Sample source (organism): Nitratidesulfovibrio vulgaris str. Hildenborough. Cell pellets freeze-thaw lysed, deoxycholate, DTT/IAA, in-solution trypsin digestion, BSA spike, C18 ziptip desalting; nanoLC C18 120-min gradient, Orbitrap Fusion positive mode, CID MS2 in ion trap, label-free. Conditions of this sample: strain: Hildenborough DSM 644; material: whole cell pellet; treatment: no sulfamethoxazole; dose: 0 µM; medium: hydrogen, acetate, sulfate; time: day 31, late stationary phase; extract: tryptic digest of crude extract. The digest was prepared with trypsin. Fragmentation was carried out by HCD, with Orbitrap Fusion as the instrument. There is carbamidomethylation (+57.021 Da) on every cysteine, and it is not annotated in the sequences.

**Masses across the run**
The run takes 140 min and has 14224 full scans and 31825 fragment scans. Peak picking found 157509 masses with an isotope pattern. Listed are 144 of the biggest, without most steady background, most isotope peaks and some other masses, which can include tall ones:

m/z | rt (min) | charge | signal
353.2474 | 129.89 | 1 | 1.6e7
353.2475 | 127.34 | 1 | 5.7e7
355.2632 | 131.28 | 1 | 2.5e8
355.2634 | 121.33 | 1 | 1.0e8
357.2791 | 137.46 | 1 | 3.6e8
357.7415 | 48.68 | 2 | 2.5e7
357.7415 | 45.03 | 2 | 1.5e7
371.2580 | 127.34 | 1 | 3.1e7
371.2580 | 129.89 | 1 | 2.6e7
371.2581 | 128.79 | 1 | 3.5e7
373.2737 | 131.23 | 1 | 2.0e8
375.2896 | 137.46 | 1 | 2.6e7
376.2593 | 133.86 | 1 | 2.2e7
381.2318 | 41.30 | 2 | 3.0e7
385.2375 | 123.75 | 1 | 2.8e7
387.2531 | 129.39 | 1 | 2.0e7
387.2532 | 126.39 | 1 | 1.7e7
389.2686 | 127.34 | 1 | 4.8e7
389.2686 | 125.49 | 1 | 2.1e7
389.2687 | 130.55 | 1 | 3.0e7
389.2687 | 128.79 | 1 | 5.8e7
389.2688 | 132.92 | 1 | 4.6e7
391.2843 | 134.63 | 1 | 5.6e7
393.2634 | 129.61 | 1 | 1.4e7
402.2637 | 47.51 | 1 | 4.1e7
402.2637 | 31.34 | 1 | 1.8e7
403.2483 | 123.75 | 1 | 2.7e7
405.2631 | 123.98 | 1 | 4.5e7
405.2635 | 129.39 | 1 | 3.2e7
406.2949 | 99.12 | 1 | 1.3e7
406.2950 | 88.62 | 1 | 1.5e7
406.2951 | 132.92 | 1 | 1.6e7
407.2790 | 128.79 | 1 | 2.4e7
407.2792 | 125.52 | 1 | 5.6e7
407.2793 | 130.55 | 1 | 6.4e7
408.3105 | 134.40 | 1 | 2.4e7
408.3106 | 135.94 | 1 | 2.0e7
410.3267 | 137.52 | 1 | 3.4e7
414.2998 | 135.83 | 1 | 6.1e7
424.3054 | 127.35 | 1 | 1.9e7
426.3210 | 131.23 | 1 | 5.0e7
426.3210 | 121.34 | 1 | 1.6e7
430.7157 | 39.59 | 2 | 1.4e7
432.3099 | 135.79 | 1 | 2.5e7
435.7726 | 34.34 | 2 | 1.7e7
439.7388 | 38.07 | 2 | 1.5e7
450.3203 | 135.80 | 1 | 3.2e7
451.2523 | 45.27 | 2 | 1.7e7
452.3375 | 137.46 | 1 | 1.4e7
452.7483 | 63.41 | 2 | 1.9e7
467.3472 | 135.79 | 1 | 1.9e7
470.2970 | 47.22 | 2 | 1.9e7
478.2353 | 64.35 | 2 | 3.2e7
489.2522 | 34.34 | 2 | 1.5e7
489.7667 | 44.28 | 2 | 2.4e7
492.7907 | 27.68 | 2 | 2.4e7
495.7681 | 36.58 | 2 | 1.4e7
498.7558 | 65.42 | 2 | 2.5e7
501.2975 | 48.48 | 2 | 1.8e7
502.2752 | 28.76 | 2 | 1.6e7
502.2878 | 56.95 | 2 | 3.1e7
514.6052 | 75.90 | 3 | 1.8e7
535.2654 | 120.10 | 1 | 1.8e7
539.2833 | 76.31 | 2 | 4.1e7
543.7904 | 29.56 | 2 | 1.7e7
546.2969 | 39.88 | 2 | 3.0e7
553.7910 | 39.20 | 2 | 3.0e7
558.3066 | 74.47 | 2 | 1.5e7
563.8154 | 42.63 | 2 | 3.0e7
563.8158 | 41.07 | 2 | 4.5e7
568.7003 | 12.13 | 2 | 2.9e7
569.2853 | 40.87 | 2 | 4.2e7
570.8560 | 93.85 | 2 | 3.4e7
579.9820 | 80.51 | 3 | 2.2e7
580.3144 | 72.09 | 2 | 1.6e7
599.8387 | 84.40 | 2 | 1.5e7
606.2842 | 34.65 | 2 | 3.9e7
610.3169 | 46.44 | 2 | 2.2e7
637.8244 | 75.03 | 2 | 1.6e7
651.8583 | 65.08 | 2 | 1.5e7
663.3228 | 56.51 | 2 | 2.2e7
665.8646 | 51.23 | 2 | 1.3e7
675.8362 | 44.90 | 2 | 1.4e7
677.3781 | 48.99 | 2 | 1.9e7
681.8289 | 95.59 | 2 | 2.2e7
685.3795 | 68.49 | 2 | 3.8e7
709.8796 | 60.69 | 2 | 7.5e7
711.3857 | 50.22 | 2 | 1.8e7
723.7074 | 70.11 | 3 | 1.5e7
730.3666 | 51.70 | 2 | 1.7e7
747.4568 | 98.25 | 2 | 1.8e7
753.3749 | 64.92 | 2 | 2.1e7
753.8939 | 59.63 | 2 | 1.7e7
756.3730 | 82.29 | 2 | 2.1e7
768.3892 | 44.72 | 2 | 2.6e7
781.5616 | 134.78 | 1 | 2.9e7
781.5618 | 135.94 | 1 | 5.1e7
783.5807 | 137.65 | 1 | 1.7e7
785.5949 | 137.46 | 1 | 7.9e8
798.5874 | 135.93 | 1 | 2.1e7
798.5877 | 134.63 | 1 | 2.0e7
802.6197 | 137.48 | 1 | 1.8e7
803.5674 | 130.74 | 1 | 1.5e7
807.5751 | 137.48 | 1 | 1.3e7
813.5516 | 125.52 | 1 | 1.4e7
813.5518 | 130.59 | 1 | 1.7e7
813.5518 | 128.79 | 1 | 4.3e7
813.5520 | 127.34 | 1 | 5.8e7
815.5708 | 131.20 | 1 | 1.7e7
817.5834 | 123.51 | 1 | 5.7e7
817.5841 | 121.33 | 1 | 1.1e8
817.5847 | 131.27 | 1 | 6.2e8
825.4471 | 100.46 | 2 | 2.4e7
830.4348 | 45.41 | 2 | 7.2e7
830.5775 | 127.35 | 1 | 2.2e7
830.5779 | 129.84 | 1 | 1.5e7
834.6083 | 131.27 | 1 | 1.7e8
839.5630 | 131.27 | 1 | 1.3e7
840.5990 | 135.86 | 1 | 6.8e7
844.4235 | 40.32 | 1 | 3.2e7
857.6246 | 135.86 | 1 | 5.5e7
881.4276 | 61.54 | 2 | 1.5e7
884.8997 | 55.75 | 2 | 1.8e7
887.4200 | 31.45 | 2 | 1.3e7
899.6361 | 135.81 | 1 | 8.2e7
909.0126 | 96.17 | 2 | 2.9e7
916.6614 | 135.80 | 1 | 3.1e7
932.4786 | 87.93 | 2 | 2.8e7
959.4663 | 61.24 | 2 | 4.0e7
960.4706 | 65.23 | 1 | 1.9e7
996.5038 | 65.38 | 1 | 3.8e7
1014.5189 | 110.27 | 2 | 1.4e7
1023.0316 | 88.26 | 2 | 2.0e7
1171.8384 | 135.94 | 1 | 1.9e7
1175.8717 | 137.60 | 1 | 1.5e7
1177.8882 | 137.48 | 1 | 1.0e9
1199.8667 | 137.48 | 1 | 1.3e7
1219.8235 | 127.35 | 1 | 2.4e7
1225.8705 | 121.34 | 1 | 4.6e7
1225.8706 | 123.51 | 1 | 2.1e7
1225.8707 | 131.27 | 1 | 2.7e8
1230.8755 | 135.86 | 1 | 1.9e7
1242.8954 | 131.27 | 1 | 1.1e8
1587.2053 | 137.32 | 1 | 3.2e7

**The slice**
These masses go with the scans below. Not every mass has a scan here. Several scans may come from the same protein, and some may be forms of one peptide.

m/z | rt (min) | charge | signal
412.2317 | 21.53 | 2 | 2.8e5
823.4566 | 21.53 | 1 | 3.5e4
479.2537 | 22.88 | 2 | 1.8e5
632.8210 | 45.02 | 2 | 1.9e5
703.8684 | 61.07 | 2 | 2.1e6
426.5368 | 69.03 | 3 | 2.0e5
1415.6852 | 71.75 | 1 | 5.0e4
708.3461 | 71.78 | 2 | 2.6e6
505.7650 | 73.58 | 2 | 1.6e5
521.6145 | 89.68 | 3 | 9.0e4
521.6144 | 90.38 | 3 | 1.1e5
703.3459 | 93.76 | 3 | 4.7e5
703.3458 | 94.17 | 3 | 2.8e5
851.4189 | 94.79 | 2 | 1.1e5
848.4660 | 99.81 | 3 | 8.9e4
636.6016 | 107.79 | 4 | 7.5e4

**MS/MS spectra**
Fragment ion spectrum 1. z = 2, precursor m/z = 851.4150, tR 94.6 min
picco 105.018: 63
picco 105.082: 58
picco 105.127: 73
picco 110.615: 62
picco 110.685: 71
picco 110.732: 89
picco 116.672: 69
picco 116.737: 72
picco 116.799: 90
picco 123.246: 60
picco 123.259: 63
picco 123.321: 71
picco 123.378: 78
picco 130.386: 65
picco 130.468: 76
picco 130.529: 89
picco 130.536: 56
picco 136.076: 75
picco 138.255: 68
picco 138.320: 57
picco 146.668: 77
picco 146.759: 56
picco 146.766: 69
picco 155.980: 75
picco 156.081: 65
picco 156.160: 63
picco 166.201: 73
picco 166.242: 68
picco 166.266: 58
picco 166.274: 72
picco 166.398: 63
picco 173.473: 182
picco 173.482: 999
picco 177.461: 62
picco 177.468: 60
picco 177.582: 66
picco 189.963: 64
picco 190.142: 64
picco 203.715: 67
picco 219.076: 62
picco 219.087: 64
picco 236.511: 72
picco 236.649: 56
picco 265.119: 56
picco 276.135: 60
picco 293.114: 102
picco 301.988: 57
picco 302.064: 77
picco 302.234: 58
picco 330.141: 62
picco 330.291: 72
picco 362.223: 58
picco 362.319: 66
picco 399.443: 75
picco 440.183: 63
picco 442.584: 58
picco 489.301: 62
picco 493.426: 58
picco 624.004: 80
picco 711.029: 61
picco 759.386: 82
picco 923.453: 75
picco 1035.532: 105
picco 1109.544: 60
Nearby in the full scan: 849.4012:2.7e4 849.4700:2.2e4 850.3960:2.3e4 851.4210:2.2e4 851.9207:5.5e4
Peak identities:
759.386 → y_7
1035.532 → y_9
293.114 → b_2
440.183 → b_3
265.119 → a_2
136.076 → imm. Y
Peptide: YEFQVLYGMAEPVR (outside chance, 30%)
From: L-glutamate gamma-semialdehyde dehydrogenase (putA, Q725V6), if the peptide is right

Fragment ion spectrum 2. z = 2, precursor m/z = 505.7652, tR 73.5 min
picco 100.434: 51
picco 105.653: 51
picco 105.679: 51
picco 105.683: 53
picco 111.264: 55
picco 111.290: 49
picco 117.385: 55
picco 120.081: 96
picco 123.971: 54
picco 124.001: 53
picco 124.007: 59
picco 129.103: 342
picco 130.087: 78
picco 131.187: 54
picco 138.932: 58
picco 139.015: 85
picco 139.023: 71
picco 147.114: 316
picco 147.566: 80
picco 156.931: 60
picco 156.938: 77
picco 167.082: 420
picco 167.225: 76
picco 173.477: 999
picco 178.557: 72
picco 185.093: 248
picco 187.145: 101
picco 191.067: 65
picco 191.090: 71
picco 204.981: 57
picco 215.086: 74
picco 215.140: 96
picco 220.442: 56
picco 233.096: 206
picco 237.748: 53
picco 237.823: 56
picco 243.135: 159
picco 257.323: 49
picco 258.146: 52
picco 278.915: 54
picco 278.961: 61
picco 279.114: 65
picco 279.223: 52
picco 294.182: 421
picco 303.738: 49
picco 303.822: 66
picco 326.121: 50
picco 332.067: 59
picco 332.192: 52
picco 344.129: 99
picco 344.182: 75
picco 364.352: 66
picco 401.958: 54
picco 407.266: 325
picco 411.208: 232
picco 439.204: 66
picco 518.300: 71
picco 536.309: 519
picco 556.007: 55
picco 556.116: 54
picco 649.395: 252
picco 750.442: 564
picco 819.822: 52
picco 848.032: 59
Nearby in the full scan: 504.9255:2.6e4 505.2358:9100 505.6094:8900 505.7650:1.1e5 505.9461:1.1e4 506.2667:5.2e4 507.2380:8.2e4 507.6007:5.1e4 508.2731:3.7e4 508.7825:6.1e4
Peak identities:
147.114 → y_1
294.182 → y_2
407.266 → y_3
536.309 → y_4
649.395 → y_5
750.442 → y_6
129.103 → y_1-H2O
130.087 → y_1-NH3
518.300 → y_4-H2O
344.129 → b_3-H2O
233.096 → a_2
344.182 → internal TLE
120.081 → imm. F
Peptide: EMTLELFK (secure, 99%)
From: L-glutamate gamma-semialdehyde dehydrogenase (putA, Q725V6)

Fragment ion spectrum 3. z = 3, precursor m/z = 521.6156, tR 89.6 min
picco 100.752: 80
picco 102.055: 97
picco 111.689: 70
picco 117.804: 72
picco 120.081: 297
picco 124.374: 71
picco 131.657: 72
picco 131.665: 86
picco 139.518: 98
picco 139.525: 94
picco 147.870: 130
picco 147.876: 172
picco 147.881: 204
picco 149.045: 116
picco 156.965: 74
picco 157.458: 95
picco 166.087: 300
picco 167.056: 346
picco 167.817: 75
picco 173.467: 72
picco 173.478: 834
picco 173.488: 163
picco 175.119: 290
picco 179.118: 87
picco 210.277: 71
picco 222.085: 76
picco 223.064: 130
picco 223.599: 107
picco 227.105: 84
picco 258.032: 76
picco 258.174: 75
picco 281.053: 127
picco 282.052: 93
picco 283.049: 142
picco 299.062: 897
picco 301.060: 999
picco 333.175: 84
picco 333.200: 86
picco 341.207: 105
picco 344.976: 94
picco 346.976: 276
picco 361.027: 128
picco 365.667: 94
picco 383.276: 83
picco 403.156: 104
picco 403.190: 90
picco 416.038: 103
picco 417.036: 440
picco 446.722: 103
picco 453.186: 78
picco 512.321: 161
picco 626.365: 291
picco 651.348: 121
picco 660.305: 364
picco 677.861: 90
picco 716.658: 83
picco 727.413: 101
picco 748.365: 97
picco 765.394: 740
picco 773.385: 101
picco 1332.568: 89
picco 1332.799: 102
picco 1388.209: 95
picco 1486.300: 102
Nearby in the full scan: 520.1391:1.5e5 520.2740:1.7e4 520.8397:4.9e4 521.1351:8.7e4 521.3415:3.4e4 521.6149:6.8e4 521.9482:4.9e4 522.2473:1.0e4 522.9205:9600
Peak identities:
175.119 → y_1
651.348 → y_5
765.394 → y_6
383.276 → b_3
512.321 → b_4
626.365 → b_5
727.413 → b_6
748.365 → y_6-NH3
102.055 → imm. E
120.081 → imm. F
Peptide: RLLENTANESFLR (secure, 99%)
From: L-glutamate gamma-semialdehyde dehydrogenase (putA, Q725V6)

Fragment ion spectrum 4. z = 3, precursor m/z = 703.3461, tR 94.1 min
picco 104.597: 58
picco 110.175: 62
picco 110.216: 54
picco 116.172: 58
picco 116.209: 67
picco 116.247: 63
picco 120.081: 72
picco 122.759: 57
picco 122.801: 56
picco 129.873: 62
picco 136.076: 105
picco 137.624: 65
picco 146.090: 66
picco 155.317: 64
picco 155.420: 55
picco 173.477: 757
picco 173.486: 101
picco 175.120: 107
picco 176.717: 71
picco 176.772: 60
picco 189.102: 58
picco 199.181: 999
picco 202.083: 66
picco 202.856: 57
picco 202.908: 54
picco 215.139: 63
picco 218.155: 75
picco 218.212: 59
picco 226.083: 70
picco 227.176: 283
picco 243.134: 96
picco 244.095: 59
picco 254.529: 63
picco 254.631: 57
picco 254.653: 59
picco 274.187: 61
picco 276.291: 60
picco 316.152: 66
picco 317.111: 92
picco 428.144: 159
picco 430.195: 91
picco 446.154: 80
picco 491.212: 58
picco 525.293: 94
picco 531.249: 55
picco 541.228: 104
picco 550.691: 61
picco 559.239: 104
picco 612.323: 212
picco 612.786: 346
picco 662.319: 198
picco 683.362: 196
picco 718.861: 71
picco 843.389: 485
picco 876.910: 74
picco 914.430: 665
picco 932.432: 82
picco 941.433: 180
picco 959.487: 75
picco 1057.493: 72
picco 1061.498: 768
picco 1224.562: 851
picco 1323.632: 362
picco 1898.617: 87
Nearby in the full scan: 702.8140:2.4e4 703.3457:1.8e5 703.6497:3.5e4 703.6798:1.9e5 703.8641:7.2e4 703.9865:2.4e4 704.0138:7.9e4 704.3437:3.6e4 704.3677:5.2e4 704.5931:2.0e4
Peak identities:
175.120 → y_1
274.187 → y_2
525.293 → y_4
612.323 → y_5
683.362 → y_6
843.389 → y_7
914.430 → y_8
1061.498 → y_9
531.249 → y_9^2
1224.562 → y_10
612.786 → y_10^2
1323.632 → y_11
662.319 → y_11^2
718.861 → y_12^2
876.910 → y_15^2
941.433 → y_16^2
227.176 → b_2
932.432 → y_16-H2O^2
199.181 → a_2
202.083 → internal NS
215.139 → internal LE-CO
226.083 → internal EN-H2O
243.134 → internal LE
244.095 → internal EN
316.152 → internal SDI
317.111 → internal NSD
430.195 → internal NSDI
446.154 → internal ENSD
120.081 → imm. F
136.076 → imm. Y
Peptide: ILENSDIVYFACASHNVR (secure, 99%)
From: L-glutamate gamma-semialdehyde dehydrogenase (putA, Q725V6)

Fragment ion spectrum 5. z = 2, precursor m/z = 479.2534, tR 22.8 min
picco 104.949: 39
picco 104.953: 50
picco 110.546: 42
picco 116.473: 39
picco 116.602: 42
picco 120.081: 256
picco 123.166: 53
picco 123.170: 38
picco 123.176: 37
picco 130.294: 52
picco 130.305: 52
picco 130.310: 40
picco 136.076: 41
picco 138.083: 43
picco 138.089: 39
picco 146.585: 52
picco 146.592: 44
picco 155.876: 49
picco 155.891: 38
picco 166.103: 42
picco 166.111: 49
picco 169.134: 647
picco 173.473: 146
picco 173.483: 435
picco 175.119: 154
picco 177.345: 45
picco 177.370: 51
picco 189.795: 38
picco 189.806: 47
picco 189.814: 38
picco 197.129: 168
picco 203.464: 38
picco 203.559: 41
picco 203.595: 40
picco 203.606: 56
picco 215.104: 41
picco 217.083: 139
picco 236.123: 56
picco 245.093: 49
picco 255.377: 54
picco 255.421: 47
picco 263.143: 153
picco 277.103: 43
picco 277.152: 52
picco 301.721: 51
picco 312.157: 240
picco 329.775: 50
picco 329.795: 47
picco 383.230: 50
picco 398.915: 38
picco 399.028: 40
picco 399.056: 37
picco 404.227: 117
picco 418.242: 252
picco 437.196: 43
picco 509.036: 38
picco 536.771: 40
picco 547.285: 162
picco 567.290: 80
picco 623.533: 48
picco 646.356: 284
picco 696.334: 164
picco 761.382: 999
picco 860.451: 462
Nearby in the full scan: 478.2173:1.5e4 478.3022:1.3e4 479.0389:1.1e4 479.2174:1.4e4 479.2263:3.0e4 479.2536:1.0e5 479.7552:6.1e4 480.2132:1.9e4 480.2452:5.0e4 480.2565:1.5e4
Peak identities:
175.119 → y_1
418.242 → y_4
547.285 → y_5
646.356 → y_6
761.382 → y_7
860.451 → y_8
197.129 → b_2
312.157 → b_3
169.134 → a_2
215.104 → internal VD
Peptide: PVDVEGSVR (secure, 99%)
From: L-glutamate gamma-semialdehyde dehydrogenase (putA, Q725V6)

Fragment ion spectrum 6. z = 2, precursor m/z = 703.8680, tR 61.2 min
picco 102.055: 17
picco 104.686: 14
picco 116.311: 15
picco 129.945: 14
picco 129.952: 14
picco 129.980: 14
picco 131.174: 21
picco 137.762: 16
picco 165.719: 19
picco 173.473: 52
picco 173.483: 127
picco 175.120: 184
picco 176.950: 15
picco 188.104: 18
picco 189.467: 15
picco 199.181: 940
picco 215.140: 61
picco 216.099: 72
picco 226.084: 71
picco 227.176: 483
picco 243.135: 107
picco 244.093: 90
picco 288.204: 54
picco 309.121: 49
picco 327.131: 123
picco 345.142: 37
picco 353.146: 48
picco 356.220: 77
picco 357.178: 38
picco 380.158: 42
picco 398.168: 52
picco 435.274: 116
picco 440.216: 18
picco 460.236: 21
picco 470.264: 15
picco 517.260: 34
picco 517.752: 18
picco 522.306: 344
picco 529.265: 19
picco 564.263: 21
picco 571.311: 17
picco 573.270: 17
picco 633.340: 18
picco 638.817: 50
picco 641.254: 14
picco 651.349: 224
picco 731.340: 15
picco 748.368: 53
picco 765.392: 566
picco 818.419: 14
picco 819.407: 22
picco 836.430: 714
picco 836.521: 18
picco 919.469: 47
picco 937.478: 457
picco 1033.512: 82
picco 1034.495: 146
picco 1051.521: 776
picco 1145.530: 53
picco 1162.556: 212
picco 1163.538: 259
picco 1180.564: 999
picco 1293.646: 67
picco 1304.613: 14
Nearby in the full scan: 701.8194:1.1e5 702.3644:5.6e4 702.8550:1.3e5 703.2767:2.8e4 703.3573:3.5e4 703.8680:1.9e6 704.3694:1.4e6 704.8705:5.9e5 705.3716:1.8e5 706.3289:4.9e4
Against scan 3, this peptide measures about 156.10 Da lighter. Shared peaks include scan 3's y_1, y_5 and y_6. Shifted by that mass: that scan's b_3 to 227.176 (b_2 here), b_4 to 356.220 (b_3 here), b_5 to 470.264 (b_4 here), b_6 to 571.311 (b_5 here).
Peak identities:
175.120 → y_1
288.204 → y_2
435.274 → y_3
522.306 → y_4
651.349 → y_5
765.392 → y_6
836.430 → y_7
937.478 → y_8
1051.521 → y_9
1180.564 → y_10
1293.646 → y_11
227.176 → b_2
356.220 → b_3
470.264 → b_4
571.311 → b_5
633.340 → y_5-H2O
748.368 → y_6-NH3
818.419 → y_7-H2O
819.407 → y_7-NH3
919.469 → y_8-H2O
460.236 → y_8-H2O^2
1033.512 → y_9-H2O
1034.495 → y_9-NH3
517.260 → y_9-H2O^2
517.752 → y_9-NH3^2
1162.556 → y_10-H2O
1163.538 → y_10-NH3
638.817 → y_11-NH3^2
199.181 → a_2
188.104 → internal NT-CO
215.140 → internal LE-CO
216.099 → internal NT
226.084 → internal EN-H2O
243.135 → internal LE
244.093 → internal EN
327.131 → internal ENT-H2O
345.142 → internal ENT
357.178 → internal LEN
102.055 → imm. E
Peptide: LLENTANESFLR (secure, 99%)
From: L-glutamate gamma-semialdehyde dehydrogenase (putA, Q725V6)

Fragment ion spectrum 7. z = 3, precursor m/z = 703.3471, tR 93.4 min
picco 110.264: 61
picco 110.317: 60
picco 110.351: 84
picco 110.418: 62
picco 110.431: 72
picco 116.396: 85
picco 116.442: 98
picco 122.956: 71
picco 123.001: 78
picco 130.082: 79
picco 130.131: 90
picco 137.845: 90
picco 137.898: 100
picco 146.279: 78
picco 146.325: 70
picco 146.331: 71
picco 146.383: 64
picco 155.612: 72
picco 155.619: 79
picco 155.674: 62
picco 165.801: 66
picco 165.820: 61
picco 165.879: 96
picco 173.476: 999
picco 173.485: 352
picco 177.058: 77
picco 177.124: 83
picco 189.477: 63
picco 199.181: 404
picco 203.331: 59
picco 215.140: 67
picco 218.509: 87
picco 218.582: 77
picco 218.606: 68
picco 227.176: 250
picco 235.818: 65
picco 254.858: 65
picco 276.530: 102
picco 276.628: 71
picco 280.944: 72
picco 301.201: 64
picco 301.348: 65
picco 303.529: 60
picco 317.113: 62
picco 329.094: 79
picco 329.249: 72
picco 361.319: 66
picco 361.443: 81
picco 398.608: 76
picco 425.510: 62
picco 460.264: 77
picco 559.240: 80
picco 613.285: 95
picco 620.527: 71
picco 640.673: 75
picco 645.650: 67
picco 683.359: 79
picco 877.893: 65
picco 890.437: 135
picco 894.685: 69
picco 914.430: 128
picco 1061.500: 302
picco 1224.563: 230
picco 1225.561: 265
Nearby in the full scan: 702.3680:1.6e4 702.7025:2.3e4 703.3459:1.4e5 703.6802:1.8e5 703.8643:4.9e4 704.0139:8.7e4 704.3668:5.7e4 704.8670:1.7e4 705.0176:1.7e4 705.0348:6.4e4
The same precursor as scan 4. The peaks in common include scan 4's b_2, y_6, y_8, y_9 and y_10.
Peak identities:
683.359 → y_6
914.430 → y_8
1061.500 → y_9
1224.563 → y_10
227.176 → b_2
199.181 → a_2
1225.561 → y_10 13C
Peptide: ILENSDIVYFACASHNVR (probable, 90%)
From: L-glutamate gamma-semialdehyde dehydrogenase (putA, Q725V6)

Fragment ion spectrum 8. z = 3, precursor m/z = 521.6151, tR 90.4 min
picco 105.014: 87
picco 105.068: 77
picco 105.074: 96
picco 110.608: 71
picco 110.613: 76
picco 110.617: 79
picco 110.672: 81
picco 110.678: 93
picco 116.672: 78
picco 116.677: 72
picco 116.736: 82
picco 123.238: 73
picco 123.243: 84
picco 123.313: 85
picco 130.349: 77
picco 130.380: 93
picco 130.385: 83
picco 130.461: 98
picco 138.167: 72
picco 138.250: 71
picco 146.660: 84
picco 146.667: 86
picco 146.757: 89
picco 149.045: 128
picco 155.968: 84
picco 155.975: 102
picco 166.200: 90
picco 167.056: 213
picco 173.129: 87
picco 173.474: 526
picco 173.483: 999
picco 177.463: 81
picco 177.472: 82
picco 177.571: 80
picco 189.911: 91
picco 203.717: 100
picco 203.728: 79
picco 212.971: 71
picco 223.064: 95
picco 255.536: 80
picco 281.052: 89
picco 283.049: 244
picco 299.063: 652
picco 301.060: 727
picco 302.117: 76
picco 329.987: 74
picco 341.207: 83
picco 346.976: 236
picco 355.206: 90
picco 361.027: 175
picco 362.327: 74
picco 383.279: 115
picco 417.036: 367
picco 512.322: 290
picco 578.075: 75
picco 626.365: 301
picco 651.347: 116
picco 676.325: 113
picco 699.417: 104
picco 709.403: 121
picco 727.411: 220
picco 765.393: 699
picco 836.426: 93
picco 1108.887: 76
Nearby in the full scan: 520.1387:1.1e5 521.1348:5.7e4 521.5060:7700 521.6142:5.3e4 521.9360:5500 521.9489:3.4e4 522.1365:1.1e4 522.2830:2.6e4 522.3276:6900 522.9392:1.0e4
The same precursor as scan 3. Shared peaks include scan 3's b_3, b_4, b_5, b_6, y_5 and y_6.
Peak identities:
651.347 → y_5
765.393 → y_6
836.426 → y_7
383.279 → b_3
512.322 → b_4
626.365 → b_5
727.411 → b_6
709.403 → b_6-H2O
355.206 → b_6-H2O^2
699.417 → a_6
Peptide: RLLENTANESFLR (secure, 99%)
From: L-glutamate gamma-semialdehyde dehydrogenase (putA, Q725V6)

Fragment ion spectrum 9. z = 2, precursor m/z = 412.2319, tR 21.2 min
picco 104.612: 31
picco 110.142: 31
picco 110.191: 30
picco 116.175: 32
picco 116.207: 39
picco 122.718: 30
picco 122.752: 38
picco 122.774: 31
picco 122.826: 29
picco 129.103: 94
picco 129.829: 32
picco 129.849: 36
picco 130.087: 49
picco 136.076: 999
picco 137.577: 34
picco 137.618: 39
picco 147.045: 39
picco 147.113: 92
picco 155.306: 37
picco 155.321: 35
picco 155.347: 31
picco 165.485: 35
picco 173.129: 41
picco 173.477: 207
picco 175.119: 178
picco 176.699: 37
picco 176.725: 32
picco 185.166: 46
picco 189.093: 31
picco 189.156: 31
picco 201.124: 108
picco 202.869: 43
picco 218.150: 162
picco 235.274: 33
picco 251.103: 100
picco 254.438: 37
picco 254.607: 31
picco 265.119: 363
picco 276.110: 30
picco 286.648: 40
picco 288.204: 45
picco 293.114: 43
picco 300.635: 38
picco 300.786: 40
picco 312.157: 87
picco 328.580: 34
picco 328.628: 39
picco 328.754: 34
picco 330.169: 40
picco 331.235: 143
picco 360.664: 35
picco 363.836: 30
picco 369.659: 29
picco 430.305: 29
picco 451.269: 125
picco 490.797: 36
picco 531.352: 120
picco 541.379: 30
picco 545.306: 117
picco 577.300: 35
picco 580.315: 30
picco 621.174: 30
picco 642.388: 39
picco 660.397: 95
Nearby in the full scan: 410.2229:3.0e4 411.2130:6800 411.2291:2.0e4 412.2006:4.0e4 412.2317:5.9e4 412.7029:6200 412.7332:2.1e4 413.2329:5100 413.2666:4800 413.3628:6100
Peak identities:
147.113 → y_1
218.150 → y_2
331.235 → y_3
430.305 → y_4
531.352 → y_5
660.397 → y_6
293.114 → b_2
129.103 → y_1-H2O
130.087 → y_1-NH3
201.124 → y_2-NH3
642.388 → y_6-H2O
265.119 → a_2
312.157 → internal ETV-H2O
330.169 → internal ETV
136.076 → imm. Y
Peptide: YETVIAK (secure, 99%)
From: L-glutamate gamma-semialdehyde dehydrogenase (putA, Q725V6)

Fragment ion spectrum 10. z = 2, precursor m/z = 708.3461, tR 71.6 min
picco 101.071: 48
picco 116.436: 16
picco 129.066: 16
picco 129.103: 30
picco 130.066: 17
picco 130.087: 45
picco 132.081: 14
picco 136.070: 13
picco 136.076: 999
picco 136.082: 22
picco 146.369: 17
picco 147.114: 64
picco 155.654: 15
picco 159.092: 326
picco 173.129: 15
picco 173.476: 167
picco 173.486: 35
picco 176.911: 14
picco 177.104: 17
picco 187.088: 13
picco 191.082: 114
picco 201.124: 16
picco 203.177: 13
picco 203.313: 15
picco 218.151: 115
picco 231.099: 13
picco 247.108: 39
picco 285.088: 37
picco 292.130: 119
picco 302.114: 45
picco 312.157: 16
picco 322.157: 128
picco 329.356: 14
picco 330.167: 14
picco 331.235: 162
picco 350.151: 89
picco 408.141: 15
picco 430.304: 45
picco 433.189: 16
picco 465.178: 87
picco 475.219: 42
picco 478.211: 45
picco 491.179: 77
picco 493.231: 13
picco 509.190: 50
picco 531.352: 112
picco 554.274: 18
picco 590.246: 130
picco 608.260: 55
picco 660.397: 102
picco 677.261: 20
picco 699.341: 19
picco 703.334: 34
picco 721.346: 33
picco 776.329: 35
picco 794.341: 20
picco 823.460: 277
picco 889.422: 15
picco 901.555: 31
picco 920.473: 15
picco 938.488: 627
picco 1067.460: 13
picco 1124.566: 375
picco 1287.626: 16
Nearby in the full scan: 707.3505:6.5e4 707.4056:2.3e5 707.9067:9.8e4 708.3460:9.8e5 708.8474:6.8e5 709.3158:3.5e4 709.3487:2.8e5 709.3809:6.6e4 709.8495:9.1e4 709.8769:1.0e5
Relative to scan 9, the neutral mass is about 592.23 Da heavier. Recurring here: scan 9's y_1, y_2, y_3, y_4, y_5 and y_6.
Peak identities:
147.114 → y_1
218.151 → y_2
331.235 → y_3
430.304 → y_4
531.352 → y_5
660.397 → y_6
823.460 → y_7
938.488 → y_8
1124.566 → y_9
1287.626 → y_10
129.066 → b_2
292.130 → b_3
478.211 → b_4
129.103 → y_1-H2O
130.087 → y_1-NH3
201.124 → y_2-NH3
920.473 → y_8-H2O
554.274 → y_9-NH3^2
1067.460 → b_9-H2O
101.071 → a_2
699.341 → precursor-H2O^2
231.099 → internal ET
302.114 → internal WD
312.157 → internal ETV-H2O
322.157 → internal YW-CO
330.167 → internal ETV
350.151 → internal YW
408.141 → internal DYE
465.178 → internal YWD
493.231 → internal YETV
509.190 → internal DYET
136.076 → imm. Y
159.092 → imm. W
Peptide: GAYWDYETVIAK (secure, 99%)
From: L-glutamate gamma-semialdehyde dehydrogenase (putA, Q725V6)

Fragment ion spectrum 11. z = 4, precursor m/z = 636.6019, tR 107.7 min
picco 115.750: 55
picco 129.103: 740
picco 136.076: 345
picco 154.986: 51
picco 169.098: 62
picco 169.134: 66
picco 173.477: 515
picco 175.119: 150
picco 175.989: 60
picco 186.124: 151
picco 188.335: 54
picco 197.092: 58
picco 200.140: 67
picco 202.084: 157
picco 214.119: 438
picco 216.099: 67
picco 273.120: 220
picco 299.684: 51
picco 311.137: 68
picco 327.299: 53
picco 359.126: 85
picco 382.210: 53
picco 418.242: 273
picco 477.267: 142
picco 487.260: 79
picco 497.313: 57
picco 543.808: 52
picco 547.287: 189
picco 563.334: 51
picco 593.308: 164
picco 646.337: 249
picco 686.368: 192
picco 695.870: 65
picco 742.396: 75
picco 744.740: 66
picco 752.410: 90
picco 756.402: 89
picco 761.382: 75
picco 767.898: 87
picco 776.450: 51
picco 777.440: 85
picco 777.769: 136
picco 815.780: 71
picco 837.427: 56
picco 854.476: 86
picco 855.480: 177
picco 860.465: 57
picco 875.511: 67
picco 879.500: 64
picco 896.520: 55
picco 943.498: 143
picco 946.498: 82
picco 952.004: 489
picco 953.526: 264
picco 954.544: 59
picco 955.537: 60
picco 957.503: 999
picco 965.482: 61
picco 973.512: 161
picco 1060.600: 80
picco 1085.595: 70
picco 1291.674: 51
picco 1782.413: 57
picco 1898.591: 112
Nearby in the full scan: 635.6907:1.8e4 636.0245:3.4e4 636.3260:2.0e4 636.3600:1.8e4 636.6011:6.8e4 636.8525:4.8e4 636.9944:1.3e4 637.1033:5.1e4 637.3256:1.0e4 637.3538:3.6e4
Against scan 5, the neutral mass is about 1585.89 Da heavier. Shared peaks include scan 5's y_1, y_4, y_5 and y_7.
Peak identities:
175.119 → y_1
418.242 → y_4
547.287 → y_5
761.382 → y_7
957.503 → y_9
1085.595 → y_10
686.368 → y_13^2
767.898 → y_14^2
952.004 → y_18^2
214.119 → b_2
896.520 → b_9
943.498 → y_18-NH3^2
197.092 → b_2-NH3
382.210 → b_4-H2O
879.500 → b_9-NH3
186.124 → a_2
200.140 → internal AK
216.099 → internal SQ
136.076 → imm. Y
Peptide: VNVSIKPSALYSQAKPVDVEGSVR (probable, 90%)
From: L-glutamate gamma-semialdehyde dehydrogenase (putA, Q725V6)

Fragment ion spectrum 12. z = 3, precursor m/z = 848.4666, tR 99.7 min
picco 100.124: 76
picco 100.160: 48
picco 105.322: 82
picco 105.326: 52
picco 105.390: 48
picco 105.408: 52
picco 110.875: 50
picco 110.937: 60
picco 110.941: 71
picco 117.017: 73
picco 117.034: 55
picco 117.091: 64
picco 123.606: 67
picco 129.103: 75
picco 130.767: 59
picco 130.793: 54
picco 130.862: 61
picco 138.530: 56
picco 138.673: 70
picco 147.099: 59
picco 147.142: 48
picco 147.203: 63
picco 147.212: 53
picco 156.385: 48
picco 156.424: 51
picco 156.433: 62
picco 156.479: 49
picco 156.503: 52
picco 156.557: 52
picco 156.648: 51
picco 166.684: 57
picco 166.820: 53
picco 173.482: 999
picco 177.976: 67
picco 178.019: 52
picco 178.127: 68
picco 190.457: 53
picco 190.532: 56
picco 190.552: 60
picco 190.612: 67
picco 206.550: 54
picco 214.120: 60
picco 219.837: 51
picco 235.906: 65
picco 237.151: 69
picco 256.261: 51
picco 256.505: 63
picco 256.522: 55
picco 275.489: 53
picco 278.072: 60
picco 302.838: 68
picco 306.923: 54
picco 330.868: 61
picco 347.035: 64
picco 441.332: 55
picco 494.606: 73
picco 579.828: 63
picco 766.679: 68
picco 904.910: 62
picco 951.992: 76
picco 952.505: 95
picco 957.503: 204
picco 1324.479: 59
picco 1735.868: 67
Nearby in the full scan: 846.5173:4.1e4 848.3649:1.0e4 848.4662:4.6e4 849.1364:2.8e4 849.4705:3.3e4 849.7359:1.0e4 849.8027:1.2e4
The same neutral mass as scan 11, in a different charge state, but 8 min earlier. The peaks in common include scan 11's b_2, y_9 and y_18^2.
Peak identities:
957.503 → y_9
951.992 → y_18^2
214.120 → b_2
Peptide: VNVSIKPSALYSQAKPVDVEGSVR (uncertain, 60%)
From: L-glutamate gamma-semialdehyde dehydrogenase (putA, Q725V6), if the peptide is right

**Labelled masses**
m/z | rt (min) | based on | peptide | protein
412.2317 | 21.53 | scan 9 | YETVIAK | putA
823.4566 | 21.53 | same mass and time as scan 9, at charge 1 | YETVIAK | putA
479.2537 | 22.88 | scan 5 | PVDVEGSVR | putA
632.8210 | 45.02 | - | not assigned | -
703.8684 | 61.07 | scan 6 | LLENTANESFLR | putA
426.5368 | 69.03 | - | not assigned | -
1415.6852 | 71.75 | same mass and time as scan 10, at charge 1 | GAYWDYETVIAK | putA
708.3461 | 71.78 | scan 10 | GAYWDYETVIAK | putA
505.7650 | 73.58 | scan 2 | EMTLELFK | putA
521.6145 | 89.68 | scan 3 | RLLENTANESFLR | putA
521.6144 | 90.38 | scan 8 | RLLENTANESFLR | putA
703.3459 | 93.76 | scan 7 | ILENSDIVYFACASHNVR | putA
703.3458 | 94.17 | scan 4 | ILENSDIVYFACASHNVR | putA
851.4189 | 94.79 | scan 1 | YEFQVLYGMAEPVR (only a guess) | putA, if the peptide is right
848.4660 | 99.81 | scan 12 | VNVSIKPSALYSQAKPVDVEGSVR (uncertain) | putA, if the peptide is right
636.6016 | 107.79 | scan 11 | VNVSIKPSALYSQAKPVDVEGSVR | putA

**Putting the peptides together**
- Scans 2, 3, 4, 5, 6, 7, 8, 9, 10 and 11: 8 peptides of L-glutamate gamma-semialdehyde dehydrogenase (putA, Q725V6). These scans cover residues 199-222, 253-260, 310-321, 347-364 and 425-437 of its 1006 residues. Scans 1 and 12 may belong here too.